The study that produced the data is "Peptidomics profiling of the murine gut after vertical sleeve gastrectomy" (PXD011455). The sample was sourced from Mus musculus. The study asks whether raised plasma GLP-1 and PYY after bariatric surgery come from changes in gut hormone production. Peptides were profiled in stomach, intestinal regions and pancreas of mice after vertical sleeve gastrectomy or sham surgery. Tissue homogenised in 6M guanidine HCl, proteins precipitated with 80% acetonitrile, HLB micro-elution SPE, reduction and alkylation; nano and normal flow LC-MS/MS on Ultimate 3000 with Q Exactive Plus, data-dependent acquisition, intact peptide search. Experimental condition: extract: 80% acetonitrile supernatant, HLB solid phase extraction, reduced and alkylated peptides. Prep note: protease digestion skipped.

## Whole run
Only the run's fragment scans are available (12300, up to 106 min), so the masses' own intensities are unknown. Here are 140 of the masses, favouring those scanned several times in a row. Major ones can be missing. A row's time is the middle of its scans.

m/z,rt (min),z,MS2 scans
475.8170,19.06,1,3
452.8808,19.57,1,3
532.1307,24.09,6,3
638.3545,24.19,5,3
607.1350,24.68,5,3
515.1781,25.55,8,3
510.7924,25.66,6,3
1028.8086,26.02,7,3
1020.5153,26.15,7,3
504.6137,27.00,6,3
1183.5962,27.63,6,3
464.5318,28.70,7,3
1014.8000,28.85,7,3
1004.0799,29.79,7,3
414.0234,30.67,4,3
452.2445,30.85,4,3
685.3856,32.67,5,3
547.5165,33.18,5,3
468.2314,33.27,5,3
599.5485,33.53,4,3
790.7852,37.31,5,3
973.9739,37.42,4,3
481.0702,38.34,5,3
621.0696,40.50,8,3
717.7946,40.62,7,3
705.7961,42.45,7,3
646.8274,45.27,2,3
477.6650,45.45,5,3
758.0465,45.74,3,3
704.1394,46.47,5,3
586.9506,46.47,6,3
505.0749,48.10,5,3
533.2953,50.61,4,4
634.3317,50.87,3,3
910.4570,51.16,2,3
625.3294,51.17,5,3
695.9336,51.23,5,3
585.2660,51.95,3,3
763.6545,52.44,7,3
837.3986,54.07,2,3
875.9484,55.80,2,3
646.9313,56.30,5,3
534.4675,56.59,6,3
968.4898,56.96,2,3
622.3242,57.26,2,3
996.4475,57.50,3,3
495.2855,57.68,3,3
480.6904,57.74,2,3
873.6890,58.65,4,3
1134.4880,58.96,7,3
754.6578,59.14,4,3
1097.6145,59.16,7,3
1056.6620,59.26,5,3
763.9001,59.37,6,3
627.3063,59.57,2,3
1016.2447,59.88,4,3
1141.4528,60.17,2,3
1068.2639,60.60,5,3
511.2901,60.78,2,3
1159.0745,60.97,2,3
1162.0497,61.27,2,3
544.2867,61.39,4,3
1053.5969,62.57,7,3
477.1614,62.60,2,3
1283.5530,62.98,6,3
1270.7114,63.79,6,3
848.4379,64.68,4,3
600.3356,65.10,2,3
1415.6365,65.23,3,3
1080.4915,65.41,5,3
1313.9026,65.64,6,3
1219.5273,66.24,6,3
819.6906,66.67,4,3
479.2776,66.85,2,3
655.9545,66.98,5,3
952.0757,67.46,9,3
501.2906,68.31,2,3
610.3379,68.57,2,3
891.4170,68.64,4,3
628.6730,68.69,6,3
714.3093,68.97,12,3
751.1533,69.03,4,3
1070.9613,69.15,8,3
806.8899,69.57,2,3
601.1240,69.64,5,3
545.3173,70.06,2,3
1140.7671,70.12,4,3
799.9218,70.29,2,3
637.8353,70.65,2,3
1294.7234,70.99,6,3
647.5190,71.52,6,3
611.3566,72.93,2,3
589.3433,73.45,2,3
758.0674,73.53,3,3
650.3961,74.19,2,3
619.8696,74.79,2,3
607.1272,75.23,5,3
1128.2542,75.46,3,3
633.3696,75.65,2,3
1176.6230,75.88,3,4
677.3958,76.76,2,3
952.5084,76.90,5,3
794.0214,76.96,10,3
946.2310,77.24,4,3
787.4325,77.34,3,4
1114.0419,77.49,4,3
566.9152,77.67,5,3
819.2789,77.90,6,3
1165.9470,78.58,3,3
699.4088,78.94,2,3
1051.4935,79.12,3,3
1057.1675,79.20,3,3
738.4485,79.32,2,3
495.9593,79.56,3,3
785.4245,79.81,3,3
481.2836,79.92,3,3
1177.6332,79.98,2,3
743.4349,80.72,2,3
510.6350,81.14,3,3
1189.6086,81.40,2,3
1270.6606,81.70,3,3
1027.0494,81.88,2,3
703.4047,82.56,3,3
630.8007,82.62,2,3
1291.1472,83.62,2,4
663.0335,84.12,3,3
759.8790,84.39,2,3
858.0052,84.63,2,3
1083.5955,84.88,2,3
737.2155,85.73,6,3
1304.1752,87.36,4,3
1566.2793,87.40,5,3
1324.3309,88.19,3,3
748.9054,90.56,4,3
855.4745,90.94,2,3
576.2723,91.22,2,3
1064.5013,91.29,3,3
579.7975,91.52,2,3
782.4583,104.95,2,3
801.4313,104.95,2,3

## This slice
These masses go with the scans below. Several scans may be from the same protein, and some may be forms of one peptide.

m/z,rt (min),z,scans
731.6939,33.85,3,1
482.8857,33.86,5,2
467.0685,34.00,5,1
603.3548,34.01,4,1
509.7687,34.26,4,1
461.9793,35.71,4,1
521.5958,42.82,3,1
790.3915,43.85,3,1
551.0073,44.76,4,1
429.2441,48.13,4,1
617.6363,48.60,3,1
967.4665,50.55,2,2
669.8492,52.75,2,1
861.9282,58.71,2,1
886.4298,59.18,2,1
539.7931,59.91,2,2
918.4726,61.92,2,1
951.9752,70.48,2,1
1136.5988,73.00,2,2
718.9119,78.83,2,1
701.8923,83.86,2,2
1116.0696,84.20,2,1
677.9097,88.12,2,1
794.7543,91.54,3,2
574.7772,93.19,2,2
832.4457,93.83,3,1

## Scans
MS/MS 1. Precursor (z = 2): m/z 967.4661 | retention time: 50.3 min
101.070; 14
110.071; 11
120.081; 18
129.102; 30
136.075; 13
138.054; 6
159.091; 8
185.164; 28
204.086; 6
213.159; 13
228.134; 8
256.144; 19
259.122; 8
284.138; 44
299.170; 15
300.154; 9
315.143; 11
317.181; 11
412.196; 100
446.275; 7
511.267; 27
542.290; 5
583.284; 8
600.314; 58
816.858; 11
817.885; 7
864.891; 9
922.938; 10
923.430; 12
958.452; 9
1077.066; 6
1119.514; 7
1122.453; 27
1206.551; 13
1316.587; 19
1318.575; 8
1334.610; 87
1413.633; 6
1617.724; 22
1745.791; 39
Fragment assignments:
101.070	Q immonium
120.081	F immonium
159.091	W immonium
185.164	a2
213.159	b2
228.134	int. QV
256.144	int. PW-CO
284.138	int. PW
299.170	y3-H2O
300.154	y3-NH3
315.143	int. WQ
317.181	y3
412.196	int. QPW
511.267	int. PWQV
583.284	y5-NH3
600.314	y5
864.891	b15-NH3 2+
922.938	b16 2+
958.452	precursor-H2O 2+
1119.514	b10
1206.551	b11
1316.587	b12-H2O
1334.610	b12
1745.791	b15
Leading candidate: IVGGFNC(cam)EKNSQPWQVA (0.90)

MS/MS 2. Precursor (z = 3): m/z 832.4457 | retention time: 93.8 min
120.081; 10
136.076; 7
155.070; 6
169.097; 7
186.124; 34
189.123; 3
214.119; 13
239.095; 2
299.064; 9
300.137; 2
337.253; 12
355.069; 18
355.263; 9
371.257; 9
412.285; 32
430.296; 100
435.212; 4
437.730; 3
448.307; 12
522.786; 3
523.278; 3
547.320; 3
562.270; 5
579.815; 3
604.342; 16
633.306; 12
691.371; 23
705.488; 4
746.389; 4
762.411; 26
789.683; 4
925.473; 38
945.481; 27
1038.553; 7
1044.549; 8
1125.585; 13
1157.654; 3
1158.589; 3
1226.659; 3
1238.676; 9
Fragment assignments:
136.076	Y immonium
186.124	a2
189.123	y2
214.119	b2
300.137	int. PAM
547.320	y5
562.270	int. PAMYV
604.342	y6
633.306	int. PAMYVA
691.371	y7
762.411	y8
925.473	y9
1038.553	y10
1044.549	b20-NH3 2+
1125.585	y11
1158.589	b11
1238.676	y12
Leading candidate: NVPAMYVAIQAVLSLYASGRTTGI (0.90)

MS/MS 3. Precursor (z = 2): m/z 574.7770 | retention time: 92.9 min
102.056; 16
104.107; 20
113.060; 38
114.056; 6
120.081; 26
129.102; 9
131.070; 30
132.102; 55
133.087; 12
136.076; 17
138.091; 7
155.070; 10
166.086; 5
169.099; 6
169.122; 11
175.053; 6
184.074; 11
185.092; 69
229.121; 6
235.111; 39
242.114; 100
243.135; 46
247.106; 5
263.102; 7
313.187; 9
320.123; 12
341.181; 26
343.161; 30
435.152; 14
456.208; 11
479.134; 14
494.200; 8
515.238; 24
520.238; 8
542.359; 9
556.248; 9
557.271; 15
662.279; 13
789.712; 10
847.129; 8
Fragment assignments:
102.056	E immonium
114.056	b1
120.081	F immonium
132.102	y1
185.092	b2
242.114	b3
243.135	y2-H2O
263.102	int. DF
313.187	a4
320.123	int. DFG
341.181	b4
343.161	int. AGVD
435.152	int. DFGD
456.208	b5
Leading candidate: (ac)-AAGVDFGDLEL (0.90)

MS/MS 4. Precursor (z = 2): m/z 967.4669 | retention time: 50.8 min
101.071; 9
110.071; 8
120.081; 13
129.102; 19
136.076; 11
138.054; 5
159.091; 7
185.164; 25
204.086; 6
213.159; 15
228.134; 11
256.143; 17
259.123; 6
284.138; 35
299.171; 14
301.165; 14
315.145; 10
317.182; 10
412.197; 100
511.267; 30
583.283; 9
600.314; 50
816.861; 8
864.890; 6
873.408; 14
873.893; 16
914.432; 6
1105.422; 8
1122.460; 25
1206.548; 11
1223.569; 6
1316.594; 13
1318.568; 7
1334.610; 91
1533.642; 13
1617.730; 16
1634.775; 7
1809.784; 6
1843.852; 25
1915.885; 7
Same precursor as scan 1. Recurring here: that scan's b2, b11, b12, y3 and y5.
Fragment assignments:
101.071	Q immonium
120.081	F immonium
159.091	W immonium
185.164	a2
213.159	b2
228.134	int. QV
256.143	int. PW-CO
284.138	int. PW
299.171	y3-H2O
315.145	int. WQ
317.182	y3
412.197	int. QPW
511.267	int. PWQV
583.283	y5-NH3
600.314	y5
864.890	b15-NH3 2+
873.408	b15 2+
914.432	b16-NH3 2+
1206.548	b11
1316.594	b12-H2O
1334.610	b12
1617.730	b14
Leading candidate: IVGGFNC(cam)EKNSQPWQVA (0.90)

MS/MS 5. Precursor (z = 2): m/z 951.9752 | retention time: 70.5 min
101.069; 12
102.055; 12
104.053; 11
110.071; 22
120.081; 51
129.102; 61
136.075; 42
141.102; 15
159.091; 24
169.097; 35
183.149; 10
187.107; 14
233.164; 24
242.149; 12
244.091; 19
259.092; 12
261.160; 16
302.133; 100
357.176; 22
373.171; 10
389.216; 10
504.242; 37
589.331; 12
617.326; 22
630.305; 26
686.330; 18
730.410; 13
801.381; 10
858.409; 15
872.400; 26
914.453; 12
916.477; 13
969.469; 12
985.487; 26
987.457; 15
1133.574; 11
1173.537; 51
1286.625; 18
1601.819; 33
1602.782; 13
Fragment assignments:
102.055	E immonium
120.081	F immonium
141.102	int. AP-CO
159.091	W immonium
169.097	int. AP
233.164	a2
242.149	int. LQ
244.091	int. QD
259.092	int. EE
261.160	b2
302.133	y3
357.176	int. LQD
373.171	y4
389.216	b3
504.242	b4
589.331	a5
617.326	b5
630.305	y6
730.410	b6
858.409	y8
916.477	b7
987.457	y9
1173.537	y10
1286.625	y11
1601.819	b13
Leading candidate: FLQDILWEEVKEAPAD (0.99)

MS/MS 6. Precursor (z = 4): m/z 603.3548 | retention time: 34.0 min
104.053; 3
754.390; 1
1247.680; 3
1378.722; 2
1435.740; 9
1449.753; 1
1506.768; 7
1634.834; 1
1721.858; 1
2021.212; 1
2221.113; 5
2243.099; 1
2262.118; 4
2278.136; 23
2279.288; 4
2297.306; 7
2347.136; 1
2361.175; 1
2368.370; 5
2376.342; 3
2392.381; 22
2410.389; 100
Fragment assignments:
2021.212	b16
2279.288	b18
2297.306	y18
2410.389	precursor
Leading candidate: IRTLREGDLKRLEKRREEL (0.60)

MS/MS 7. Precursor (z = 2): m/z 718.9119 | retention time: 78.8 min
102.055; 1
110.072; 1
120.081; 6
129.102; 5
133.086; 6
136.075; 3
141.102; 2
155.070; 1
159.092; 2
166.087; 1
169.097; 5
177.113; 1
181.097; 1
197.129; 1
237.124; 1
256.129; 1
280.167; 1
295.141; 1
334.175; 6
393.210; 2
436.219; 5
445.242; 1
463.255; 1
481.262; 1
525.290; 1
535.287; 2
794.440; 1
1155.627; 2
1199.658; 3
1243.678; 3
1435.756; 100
Fragment assignments:
102.055	E immonium
120.081	F immonium
166.087	y1
237.124	y2
334.175	y3
436.219	b5-NH3
794.440	b8
Leading candidate: LAGNPEVILPVPAF (0.90)

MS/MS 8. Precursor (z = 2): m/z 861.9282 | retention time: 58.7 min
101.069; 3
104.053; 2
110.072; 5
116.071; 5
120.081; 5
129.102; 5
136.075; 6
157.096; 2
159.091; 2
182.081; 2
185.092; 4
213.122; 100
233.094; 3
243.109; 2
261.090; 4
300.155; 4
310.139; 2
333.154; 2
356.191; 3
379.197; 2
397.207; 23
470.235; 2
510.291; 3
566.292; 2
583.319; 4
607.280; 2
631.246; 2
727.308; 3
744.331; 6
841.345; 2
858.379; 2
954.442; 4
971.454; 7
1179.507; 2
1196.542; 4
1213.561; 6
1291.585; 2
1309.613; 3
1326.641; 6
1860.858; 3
Fragment assignments:
101.069	Q immonium
104.053	M immonium
116.071	y1
157.096	int. PS-CO
185.092	int. PS
213.122	y2
233.094	a2
243.109	int. QN
261.090	b2
300.155	y3
356.191	int. QNL
379.197	y4-H2O
397.207	y4
470.235	int. QNLN
510.291	y5
631.246	b5
727.308	b6-NH3
744.331	b6
841.345	b7-NH3
858.379	b7
954.442	b8-NH3
971.454	b8
1196.542	b10-NH3
1213.561	b10
1309.613	b11-NH3
1326.641	b11
Leading candidate: MEQQNLNLNQIPSPP (0.99)

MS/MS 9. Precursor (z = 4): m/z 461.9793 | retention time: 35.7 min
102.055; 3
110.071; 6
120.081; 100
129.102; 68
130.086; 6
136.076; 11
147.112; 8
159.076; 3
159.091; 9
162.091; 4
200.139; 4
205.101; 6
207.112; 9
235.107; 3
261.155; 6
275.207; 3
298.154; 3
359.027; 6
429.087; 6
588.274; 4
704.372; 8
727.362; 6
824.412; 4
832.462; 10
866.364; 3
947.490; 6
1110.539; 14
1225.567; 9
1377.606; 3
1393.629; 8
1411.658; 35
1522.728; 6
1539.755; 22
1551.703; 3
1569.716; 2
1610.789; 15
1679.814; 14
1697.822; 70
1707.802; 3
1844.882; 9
Fragment assignments:
102.055	E immonium
120.081	F immonium
129.102	y1-H2O
130.086	y1-NH3
136.076	Y immonium
147.112	y1
159.076	int. SA
159.091	W immonium
200.139	int. AK
207.112	a2
235.107	b2
275.207	y2
704.372	y5
832.462	y6
947.490	y7
1110.539	y8
1225.567	y9
1411.658	y10
1522.728	y11-NH3
1539.755	y11
1610.789	y12
1679.814	y13-H2O
1697.822	y13
1844.882	precursor
Leading candidate: FSAKWDYDKNEWKK (0.99)

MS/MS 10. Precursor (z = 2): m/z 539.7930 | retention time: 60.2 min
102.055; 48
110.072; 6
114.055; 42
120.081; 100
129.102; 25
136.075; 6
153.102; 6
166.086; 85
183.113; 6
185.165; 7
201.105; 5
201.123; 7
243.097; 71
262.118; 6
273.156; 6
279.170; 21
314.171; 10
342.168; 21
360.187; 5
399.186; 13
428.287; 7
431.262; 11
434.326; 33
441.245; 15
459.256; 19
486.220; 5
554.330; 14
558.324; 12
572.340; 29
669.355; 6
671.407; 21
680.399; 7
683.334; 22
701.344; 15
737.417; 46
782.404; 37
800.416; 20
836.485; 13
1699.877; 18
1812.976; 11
Fragment assignments:
102.055	E immonium
114.055	b1
120.081	F immonium
166.086	y1
243.097	b2
273.156	int. GSK
279.170	y2
314.171	a3
342.168	b3
360.187	int. GSKS
399.186	b4
428.287	int. KSVL
486.220	b5
680.399	y6
683.334	b7-H2O
701.344	b7
737.417	y7
782.404	b8-H2O
800.416	b8
836.485	y8
Leading candidate: (ac)-AEVGSKSVLF (0.99)

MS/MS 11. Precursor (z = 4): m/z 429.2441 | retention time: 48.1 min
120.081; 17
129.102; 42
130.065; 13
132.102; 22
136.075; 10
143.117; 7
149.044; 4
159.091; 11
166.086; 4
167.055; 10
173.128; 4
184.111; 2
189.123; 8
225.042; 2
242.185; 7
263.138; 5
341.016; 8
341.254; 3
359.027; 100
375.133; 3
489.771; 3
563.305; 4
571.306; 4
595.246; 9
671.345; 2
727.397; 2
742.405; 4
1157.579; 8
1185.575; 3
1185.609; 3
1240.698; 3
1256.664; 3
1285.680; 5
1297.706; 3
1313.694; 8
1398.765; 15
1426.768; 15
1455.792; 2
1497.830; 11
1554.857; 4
Fragment assignments:
132.102	y1
159.091	W immonium
189.123	y2
242.185	b2
341.254	b3
571.306	b5
1240.698	b11
1398.765	a12
1426.768	b12
Leading candidate: IKVDDNKKLGEWVGL (0.99)

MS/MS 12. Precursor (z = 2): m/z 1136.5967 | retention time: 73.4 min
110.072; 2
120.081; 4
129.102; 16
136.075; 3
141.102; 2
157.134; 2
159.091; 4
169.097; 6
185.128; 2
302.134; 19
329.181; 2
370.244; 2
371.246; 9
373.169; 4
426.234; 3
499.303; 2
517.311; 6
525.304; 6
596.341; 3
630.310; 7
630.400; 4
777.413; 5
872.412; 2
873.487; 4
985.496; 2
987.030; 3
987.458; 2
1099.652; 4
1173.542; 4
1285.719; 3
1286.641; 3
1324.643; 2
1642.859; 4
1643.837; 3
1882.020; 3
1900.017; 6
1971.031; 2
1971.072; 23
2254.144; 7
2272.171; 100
Compared with scan 5, this peptide measures about 369.24 Da heavier. The peaks in common include that scan's y3, y4, y6, y9, y10 and y11. Shifted by that mass: scan 5's b2 to 630.400 (b6 here), b4 to 873.487 (b8 here), b6 to 1099.652 (b10 here), b7 to 1285.719 (b11 here), b13 to 1971.072 (b17 here).
Fragment assignments:
120.081	F immonium
157.134	a2
159.091	W immonium
185.128	b2
302.134	y3
329.181	int. KEA
370.244	b4
373.169	y4
426.234	int. KEAP
499.303	b5-H2O
517.311	b5
630.310	y6
630.400	b6
873.487	b8
987.458	y9
1099.652	b10
1173.542	y10
1285.719	b11
1286.641	y11
1642.859	b14
1882.020	b16-H2O
1900.017	b16
1971.072	b17
2272.171	precursor
Leading candidate: ALGKFLQDILWEEVKEAPAD (0.99)

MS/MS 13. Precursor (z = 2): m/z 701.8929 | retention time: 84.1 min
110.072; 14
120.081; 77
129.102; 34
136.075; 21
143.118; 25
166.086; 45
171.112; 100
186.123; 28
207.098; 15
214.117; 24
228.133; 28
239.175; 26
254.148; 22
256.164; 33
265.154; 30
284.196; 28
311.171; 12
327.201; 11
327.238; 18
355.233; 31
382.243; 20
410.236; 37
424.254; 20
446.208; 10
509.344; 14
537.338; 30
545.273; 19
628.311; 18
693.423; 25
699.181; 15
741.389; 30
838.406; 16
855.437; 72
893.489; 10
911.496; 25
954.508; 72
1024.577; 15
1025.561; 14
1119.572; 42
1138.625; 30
Fragment assignments:
120.081	F immonium
143.118	a2
166.086	y1
171.112	b2
186.123	int. NV-CO
214.117	int. NV
228.133	int. LN
254.148	int. PGV
256.164	int. VGV
265.154	y2
284.196	b3
311.171	int. PGVG
327.201	int. LNV
410.236	int. PGVGV
446.208	int. SMLN
509.344	a6
537.338	b6
693.423	b8
893.489	b10-H2O
911.496	b10
1024.577	b11
1138.625	b12
Leading candidate: VALPGVGVSMLNVF (0.99)

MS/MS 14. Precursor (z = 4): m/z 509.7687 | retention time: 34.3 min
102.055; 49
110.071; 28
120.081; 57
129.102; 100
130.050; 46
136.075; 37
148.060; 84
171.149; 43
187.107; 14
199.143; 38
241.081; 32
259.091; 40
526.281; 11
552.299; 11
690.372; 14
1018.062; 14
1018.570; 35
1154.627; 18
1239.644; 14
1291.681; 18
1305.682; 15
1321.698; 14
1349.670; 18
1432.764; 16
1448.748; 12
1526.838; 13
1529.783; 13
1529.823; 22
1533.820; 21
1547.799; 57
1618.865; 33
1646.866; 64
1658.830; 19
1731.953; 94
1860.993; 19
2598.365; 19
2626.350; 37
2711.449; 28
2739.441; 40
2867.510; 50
Fragment assignments:
102.055	E immonium
130.050	y1-H2O
136.075	Y immonium
148.060	y1
171.149	a2
199.143	b2
259.091	y2-H2O
1432.764	b13
1529.783	b14-H2O
1547.799	b14
1618.865	a15
1646.866	b15
Leading candidate: VVVKDYGKESQAKDVIEE (0.90)

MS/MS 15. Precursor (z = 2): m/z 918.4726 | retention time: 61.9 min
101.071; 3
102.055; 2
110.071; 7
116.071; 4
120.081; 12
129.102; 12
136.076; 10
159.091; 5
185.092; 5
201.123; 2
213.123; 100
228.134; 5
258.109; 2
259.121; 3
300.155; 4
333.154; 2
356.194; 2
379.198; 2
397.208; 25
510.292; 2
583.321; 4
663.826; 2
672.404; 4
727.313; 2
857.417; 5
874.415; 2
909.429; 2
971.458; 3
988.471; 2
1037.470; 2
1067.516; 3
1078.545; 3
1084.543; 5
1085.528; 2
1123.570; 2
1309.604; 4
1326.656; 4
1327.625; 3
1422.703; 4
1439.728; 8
Against scan 8, this peptide measures about 113.09 Da heavier. Shared peaks include that scan's y1, y2, y3, y4 and y5. Moved by the same mass: scan 8's b6 to 857.417 (b7 here), b7 to 971.458 (b8 here), b8 to 1084.543 (b9 here), b10 to 1326.656 (b11 here), b11 to 1439.728 (b12 here).
Fragment assignments:
101.071	Q immonium
102.055	E immonium
116.071	y1
185.092	int. PS
213.123	y2
228.134	int. NL
258.109	int. EQ
300.155	y3
356.194	int. QNL
379.198	y4-H2O
397.208	y4
510.292	y5
727.313	b6-NH3
857.417	b7
971.458	b8
1067.516	b9-NH3
1084.543	b9
1326.656	b11
1422.703	b12-NH3
1439.728	b12
Leading candidate: LMEQQNLNLNQIPSPP (0.99)

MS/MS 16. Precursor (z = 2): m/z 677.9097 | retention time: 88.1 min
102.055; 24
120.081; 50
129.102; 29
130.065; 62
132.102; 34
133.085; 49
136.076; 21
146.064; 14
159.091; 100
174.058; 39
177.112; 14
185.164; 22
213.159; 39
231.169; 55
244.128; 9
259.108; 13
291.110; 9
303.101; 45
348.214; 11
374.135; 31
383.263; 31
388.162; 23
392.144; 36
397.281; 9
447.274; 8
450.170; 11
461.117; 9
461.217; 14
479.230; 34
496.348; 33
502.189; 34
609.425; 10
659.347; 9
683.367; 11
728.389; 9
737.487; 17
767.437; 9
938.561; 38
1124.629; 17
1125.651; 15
Fragment assignments:
132.102	y1
159.091	W immonium
185.164	a2
213.159	b2
231.169	y2
383.263	b4
388.162	int. SGGW
397.281	int. LLGL
496.348	b5
609.425	b6
737.487	b7
938.561	b10
1124.629	b11
Leading candidate: VLLGLLQSGGWVL (0.99)

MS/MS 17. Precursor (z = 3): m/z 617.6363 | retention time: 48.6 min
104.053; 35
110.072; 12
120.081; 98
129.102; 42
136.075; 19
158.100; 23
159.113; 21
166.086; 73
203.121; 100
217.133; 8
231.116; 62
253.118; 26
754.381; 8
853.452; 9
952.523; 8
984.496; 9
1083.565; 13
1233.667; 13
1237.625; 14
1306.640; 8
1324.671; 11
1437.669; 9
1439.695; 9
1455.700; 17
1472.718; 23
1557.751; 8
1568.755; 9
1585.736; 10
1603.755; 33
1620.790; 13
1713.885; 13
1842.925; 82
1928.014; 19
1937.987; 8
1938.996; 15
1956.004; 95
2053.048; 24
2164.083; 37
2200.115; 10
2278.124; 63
Fragment assignments:
104.053	M immonium
110.072	H immonium
120.081	F immonium
136.075	Y immonium
166.086	y1
203.121	a2
231.116	b2
253.118	y2
1472.718	y13-NH3
1603.755	y14-NH3
1620.790	y14
Leading candidate: MVMPEHYKVVVNGNSF (0.60)

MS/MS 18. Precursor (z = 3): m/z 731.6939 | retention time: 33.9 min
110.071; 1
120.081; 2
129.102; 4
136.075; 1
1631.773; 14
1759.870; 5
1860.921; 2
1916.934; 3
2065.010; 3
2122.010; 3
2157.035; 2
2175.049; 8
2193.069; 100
Fragment assignments:
120.081	F immonium
136.075	Y immonium
1631.773	y15
1759.870	y16
1860.921	y17
2065.010	y19
2122.010	y20
2193.069	precursor
Leading candidate: AGFGTKGSSSSMTSRVYQVSR (0.90)

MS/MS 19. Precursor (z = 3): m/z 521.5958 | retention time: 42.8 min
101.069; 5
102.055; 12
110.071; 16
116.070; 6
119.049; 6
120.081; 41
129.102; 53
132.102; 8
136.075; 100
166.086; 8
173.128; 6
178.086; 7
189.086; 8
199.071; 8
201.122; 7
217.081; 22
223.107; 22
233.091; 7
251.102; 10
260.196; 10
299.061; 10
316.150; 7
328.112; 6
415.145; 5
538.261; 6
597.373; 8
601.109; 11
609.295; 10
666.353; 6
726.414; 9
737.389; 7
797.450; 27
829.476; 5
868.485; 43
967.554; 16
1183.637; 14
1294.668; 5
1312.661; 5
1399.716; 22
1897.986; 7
Fragment assignments:
102.055	E immonium
110.071	H immonium
132.102	y1
136.075	Y immonium
189.086	int. SE-CO
199.071	int. SE-H2O
217.081	int. SE
223.107	a2
233.091	b2-H2O
251.102	b2
260.196	y2
316.150	int. SEV
597.373	y5
726.414	y6
797.450	y7
868.485	y8
967.554	y9
1183.637	y11
1294.668	y12-H2O
1312.661	y12
1399.716	y13
Leading candidate: YSESEVAAESHLKL (0.99)

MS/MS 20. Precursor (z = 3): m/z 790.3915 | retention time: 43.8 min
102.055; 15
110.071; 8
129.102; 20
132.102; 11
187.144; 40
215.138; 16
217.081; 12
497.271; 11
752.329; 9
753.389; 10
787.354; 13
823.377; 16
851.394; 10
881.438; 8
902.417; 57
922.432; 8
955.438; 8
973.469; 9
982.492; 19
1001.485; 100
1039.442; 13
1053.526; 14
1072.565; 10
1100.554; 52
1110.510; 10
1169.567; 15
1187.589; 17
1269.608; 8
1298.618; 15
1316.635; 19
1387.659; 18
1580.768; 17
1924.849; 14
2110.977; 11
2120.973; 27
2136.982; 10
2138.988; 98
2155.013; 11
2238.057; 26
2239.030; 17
Fragment assignments:
102.055	E immonium
110.071	H immonium
132.102	y1
187.144	a2
215.138	b2
217.081	int. SE
497.271	y4
753.389	y6
881.438	y7
902.417	b8
982.492	y8
1001.485	b9
1053.526	y9
1072.565	a10
1100.554	b10
1169.567	b11-H2O
1187.589	b11
1269.608	y11
1298.618	b12-H2O
1316.635	b12
1387.659	b13
2120.973	b19-H2O
2138.988	b19
2155.013	y19
2238.057	b20
Leading candidate: TIETRDGEVVSEATQQQHEVL (0.99)

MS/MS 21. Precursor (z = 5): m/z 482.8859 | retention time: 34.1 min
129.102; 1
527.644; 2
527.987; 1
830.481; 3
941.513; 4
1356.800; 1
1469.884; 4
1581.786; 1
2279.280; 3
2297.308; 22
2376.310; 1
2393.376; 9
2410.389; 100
Fragment assignments:
527.644	b13 3+
830.481	y6
941.513	b8
1356.800	y10
1469.884	y11
2279.280	b18
2297.308	y18
2410.389	precursor
Leading candidate: IRTLREGDLKRLEKRREEL (0.90)

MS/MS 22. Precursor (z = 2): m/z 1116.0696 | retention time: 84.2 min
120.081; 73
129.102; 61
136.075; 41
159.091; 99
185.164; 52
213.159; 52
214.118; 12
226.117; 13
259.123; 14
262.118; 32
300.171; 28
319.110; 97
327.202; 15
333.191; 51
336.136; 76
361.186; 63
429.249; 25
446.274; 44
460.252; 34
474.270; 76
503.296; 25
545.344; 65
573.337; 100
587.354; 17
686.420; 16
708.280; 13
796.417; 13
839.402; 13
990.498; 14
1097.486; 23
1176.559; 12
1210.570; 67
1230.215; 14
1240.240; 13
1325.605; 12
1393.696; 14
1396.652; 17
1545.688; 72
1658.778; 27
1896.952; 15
Fragment assignments:
120.081	F immonium
136.075	Y immonium
159.091	W immonium
185.164	a2
213.159	b2
214.118	int. GGV
262.118	int. FGG
300.171	int. LW
327.202	int. GGVI
336.136	y2
361.186	int. FGGV
446.274	a5
474.270	b5
503.296	int. INKF
545.344	a6
573.337	b6
686.420	b7
1325.605	y11
1393.696	b14
1545.688	y13
1658.778	y14
Leading candidate: VIFGGVIGYSGDDINKFLWM (0.90)

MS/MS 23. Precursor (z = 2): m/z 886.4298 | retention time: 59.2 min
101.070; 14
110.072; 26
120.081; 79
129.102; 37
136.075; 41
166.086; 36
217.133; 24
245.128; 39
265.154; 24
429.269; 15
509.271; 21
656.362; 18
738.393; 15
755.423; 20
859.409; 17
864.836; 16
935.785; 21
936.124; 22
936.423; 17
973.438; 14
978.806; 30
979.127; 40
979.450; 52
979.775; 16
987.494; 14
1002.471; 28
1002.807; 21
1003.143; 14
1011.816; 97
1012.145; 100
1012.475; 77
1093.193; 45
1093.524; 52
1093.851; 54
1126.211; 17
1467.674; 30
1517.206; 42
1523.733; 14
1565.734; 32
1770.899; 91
Fragment assignments:
101.070	Q immonium
120.081	F immonium
136.075	Y immonium
936.423	b8
Leading candidate: KANQEMYAIGFC(cam)NII (0.40)

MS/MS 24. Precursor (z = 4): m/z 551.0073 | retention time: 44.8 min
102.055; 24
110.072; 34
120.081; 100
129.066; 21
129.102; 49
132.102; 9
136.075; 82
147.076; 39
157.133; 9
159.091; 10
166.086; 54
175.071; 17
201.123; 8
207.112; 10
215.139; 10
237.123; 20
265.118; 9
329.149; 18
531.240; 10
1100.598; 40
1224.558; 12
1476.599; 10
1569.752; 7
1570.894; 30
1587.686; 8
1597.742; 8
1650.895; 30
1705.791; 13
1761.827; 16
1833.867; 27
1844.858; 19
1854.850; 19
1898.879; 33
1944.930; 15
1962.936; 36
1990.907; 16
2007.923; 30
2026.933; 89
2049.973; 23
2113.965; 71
Fragment assignments:
102.055	E immonium
110.072	H immonium
120.081	F immonium
129.066	int. GA
136.075	Y immonium
147.076	a2
159.091	W immonium
166.086	y1
175.071	b2
215.139	int. LT
237.123	int. TY-CO
265.118	int. TY
329.149	y2
1587.686	b15
1761.827	y15
1854.850	b18-H2O
1898.879	y16
1962.936	y18-CH4SO
2026.933	y18
2049.973	y19-CH4SO
2113.965	y19
Leading candidate: SSGAHGEEGSARM(ox)WKALTYF (0.85)

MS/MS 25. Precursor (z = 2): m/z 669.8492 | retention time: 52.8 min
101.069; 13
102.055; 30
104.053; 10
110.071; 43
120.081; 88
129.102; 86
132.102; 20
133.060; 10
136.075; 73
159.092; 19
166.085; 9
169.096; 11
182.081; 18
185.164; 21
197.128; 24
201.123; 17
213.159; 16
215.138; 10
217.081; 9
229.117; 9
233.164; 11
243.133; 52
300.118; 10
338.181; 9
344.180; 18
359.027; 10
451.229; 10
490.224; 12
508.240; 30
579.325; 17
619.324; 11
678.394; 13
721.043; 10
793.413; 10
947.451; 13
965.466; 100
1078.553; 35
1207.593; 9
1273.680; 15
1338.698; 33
Fragment assignments:
101.069	Q immonium
102.055	E immonium
110.071	H immonium
132.102	y1
201.123	b2
243.133	y2-H2O
338.181	b3
579.325	b5
678.394	b6
793.413	b7
947.451	b9-H2O
965.466	b9
1078.553	b10
1207.593	b11
Leading candidate: VTHLQVDGDLEL (0.99)

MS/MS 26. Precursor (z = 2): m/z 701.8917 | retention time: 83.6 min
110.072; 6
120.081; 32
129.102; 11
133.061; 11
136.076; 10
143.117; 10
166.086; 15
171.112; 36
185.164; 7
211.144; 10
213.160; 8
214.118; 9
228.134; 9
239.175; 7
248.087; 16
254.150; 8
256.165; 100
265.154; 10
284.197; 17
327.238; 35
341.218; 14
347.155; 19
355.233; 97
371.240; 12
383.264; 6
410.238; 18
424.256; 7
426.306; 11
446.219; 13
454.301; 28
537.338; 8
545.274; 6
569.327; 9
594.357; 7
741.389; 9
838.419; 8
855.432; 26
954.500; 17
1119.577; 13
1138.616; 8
Same precursor as scan 13. Recurring here: scan 13's b2, b3, b6, b12, y1 and y2.
Fragment assignments:
120.081	F immonium
143.117	a2
166.086	y1
171.112	b2
214.118	int. GVG
254.150	int. PGV
256.165	int. VGV
265.154	y2
284.197	b3
410.238	int. PGVGV
537.338	b6
594.357	b7
1119.577	y11
1138.616	b12
Leading candidate: VALPGVGVSMLNVF (0.90)

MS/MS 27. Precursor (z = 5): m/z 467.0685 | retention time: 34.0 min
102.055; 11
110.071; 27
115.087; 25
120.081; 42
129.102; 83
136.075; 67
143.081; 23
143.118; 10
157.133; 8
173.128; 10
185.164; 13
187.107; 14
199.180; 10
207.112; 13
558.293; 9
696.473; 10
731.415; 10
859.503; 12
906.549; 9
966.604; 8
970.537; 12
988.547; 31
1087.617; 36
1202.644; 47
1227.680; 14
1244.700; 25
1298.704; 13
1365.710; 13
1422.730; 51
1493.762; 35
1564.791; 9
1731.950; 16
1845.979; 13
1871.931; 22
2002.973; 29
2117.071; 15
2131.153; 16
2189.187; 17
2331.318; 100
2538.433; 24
Fragment assignments:
102.055	E immonium
115.087	a2
129.102	y1-H2O
136.075	Y immonium
143.081	b2
696.473	b7
731.415	y6
859.503	y7
966.604	b11
970.537	y8-H2O
988.547	y8
1087.617	y9
1202.644	y10
1227.680	b13-NH3
1244.700	b13
1365.710	y11
1422.730	y12
1493.762	y13
1564.791	y14
2331.318	precursor
Leading candidate: AALKKALAAAGYDVEKNNSRIK (0.99)

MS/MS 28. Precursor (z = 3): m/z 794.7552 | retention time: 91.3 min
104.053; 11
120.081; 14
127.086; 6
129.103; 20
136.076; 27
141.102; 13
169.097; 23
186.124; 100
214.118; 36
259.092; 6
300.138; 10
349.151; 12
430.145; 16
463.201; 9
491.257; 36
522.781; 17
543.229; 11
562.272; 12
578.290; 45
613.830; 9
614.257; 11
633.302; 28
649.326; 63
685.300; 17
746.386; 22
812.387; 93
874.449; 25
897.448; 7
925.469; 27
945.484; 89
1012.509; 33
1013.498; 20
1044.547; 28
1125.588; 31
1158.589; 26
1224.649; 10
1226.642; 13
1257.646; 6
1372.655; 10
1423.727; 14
Against scan 2, this peptide measures about 113.07 Da lighter. Recurring here: that scan's b2 and b11. Moved by the same mass: scan 2's y7 to 578.290 (y6 here), y8 to 649.326 (y7 here), y9 to 812.387 (y8 here), y10 to 925.469 (y9 here), y11 to 1012.509 (y10 here).
Fragment assignments:
104.053	M immonium
136.076	Y immonium
141.102	int. PA-CO
169.097	int. PA
186.124	a2
214.118	b2
300.138	int. PAM
463.201	int. PAMY
491.257	y5
562.272	int. PAMYV
578.290	y6
633.302	int. PAMYVA
649.326	y7
812.387	y8
925.469	y9
1012.509	y10
1044.547	b20-NH3 2+
1125.588	y11
1158.589	b11
1224.649	y12
1257.646	b12
1423.727	y14
Leading candidate: NVPAMYVAIQAVLSLYASGRTTG (0.90)

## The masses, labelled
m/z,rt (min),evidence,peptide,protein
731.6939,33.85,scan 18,AGFGTKGSSSSMTSRVYQVSR,Des
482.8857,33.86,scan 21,IRTLREGDLKRLEKRREEL,Pdia5
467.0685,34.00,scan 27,AALKKALAAAGYDVEKNNSRIK,H1-4 (or a close relative)
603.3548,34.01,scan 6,IRTLREGDLKRLEKRREEL (uncertain),"Pdia5, if the peptide is right"
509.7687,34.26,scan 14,VVVKDYGKESQAKDVIEE,Rps12
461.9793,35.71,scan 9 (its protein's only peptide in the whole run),FSAKWDYDKNEWKK,Cox4i1 (rests on one peptide)
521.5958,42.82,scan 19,YSESEVAAESHLKL,Pdia5
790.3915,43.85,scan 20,TIETRDGEVVSEATQQQHEVL,Des
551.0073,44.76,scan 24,SSGAHGEEGSARM(ox)WKALTYF,Cox6a1
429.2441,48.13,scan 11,IKVDDNKKLGEWVGL,Rps12
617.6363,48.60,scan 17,MVMPEHYKVVVNGNSF (uncertain),"Lgals4, if the peptide is right"
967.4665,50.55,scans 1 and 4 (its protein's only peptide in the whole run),IVGGFNC(cam)EKNSQPWQVA,Klk1 (rests on one peptide)
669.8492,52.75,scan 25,VTHLQVDGDLEL,Lgals4 (or a close relative)
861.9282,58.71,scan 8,MEQQNLNLNQIPSPP,Mucl3
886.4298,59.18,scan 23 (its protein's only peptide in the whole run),KANQEMYAIGFC(cam)NII (only a guess),"Slc26a2, if the peptide is right (rests on one peptide)"
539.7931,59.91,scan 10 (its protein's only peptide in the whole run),(ac)-AEVGSKSVLF,Acp1 (rests on one peptide)
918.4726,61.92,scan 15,LMEQQNLNLNQIPSPP,Mucl3
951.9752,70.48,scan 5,FLQDILWEEVKEAPAD,Ghrl
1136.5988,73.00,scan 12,ALGKFLQDILWEEVKEAPAD,Ghrl
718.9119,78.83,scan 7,LAGNPEVILPVPAF,Eno1
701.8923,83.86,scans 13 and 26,VALPGVGVSMLNVF,Cox6a1
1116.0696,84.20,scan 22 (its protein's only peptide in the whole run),VIFGGVIGYSGDDINKFLWM,Stt3b (rests on one peptide)
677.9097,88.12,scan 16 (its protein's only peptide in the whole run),VLLGLLQSGGWVL,Cyp51a1 (rests on one peptide)
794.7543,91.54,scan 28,NVPAMYVAIQAVLSLYASGRTTG,Actc1 (or a close relative)
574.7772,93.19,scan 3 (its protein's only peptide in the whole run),(ac)-AAGVDFGDLEL,Zcchc8 (rests on one peptide)
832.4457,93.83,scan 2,NVPAMYVAIQAVLSLYASGRTTGI,Actc1 (or a close relative)

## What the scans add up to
- Scans 2 and 28: 2 peptides of Actin, alpha cardiac muscle 1 (Actc1, P68033). These scans cover residues 130-153 of its 377 residues. Each could also come from a close relative.
- Scans 5 and 12: 2 peptides of Appetite-regulating hormone (Ghrl, Q9EQX0). These scans cover residues 97-116 of its 117 residues.
- Scans 8 and 15: 2 peptides of Mucin-like protein 3 (Mucl3, Q3TNW5). These scans cover residues 485-500 of its 500 residues.
- Scans 11 and 14: 2 peptides of Small ribosomal subunit protein eS12 (Rps12, P63323). These scans cover residues 77-91 and 109-126 of its 132 residues.
- Scans 13, 24 and 26: 2 peptides of Cytochrome c oxidase subunit 6A1, mitochondrial (Cox6a1, P43024). These scans cover residues 27-60 of its 111 residues.
- Scans 18 and 20: 2 peptides of Desmin (Des, P31001). These scans cover residues 38-58 and 449-469 of its 469 residues.
- Scans 19 and 21: 2 peptides of Protein disulfide-isomerase A5 (Pdia5, Q921X9). These scans cover residues 51-64 and 499-517 of its 517 residues. Scan 6 may belong here too.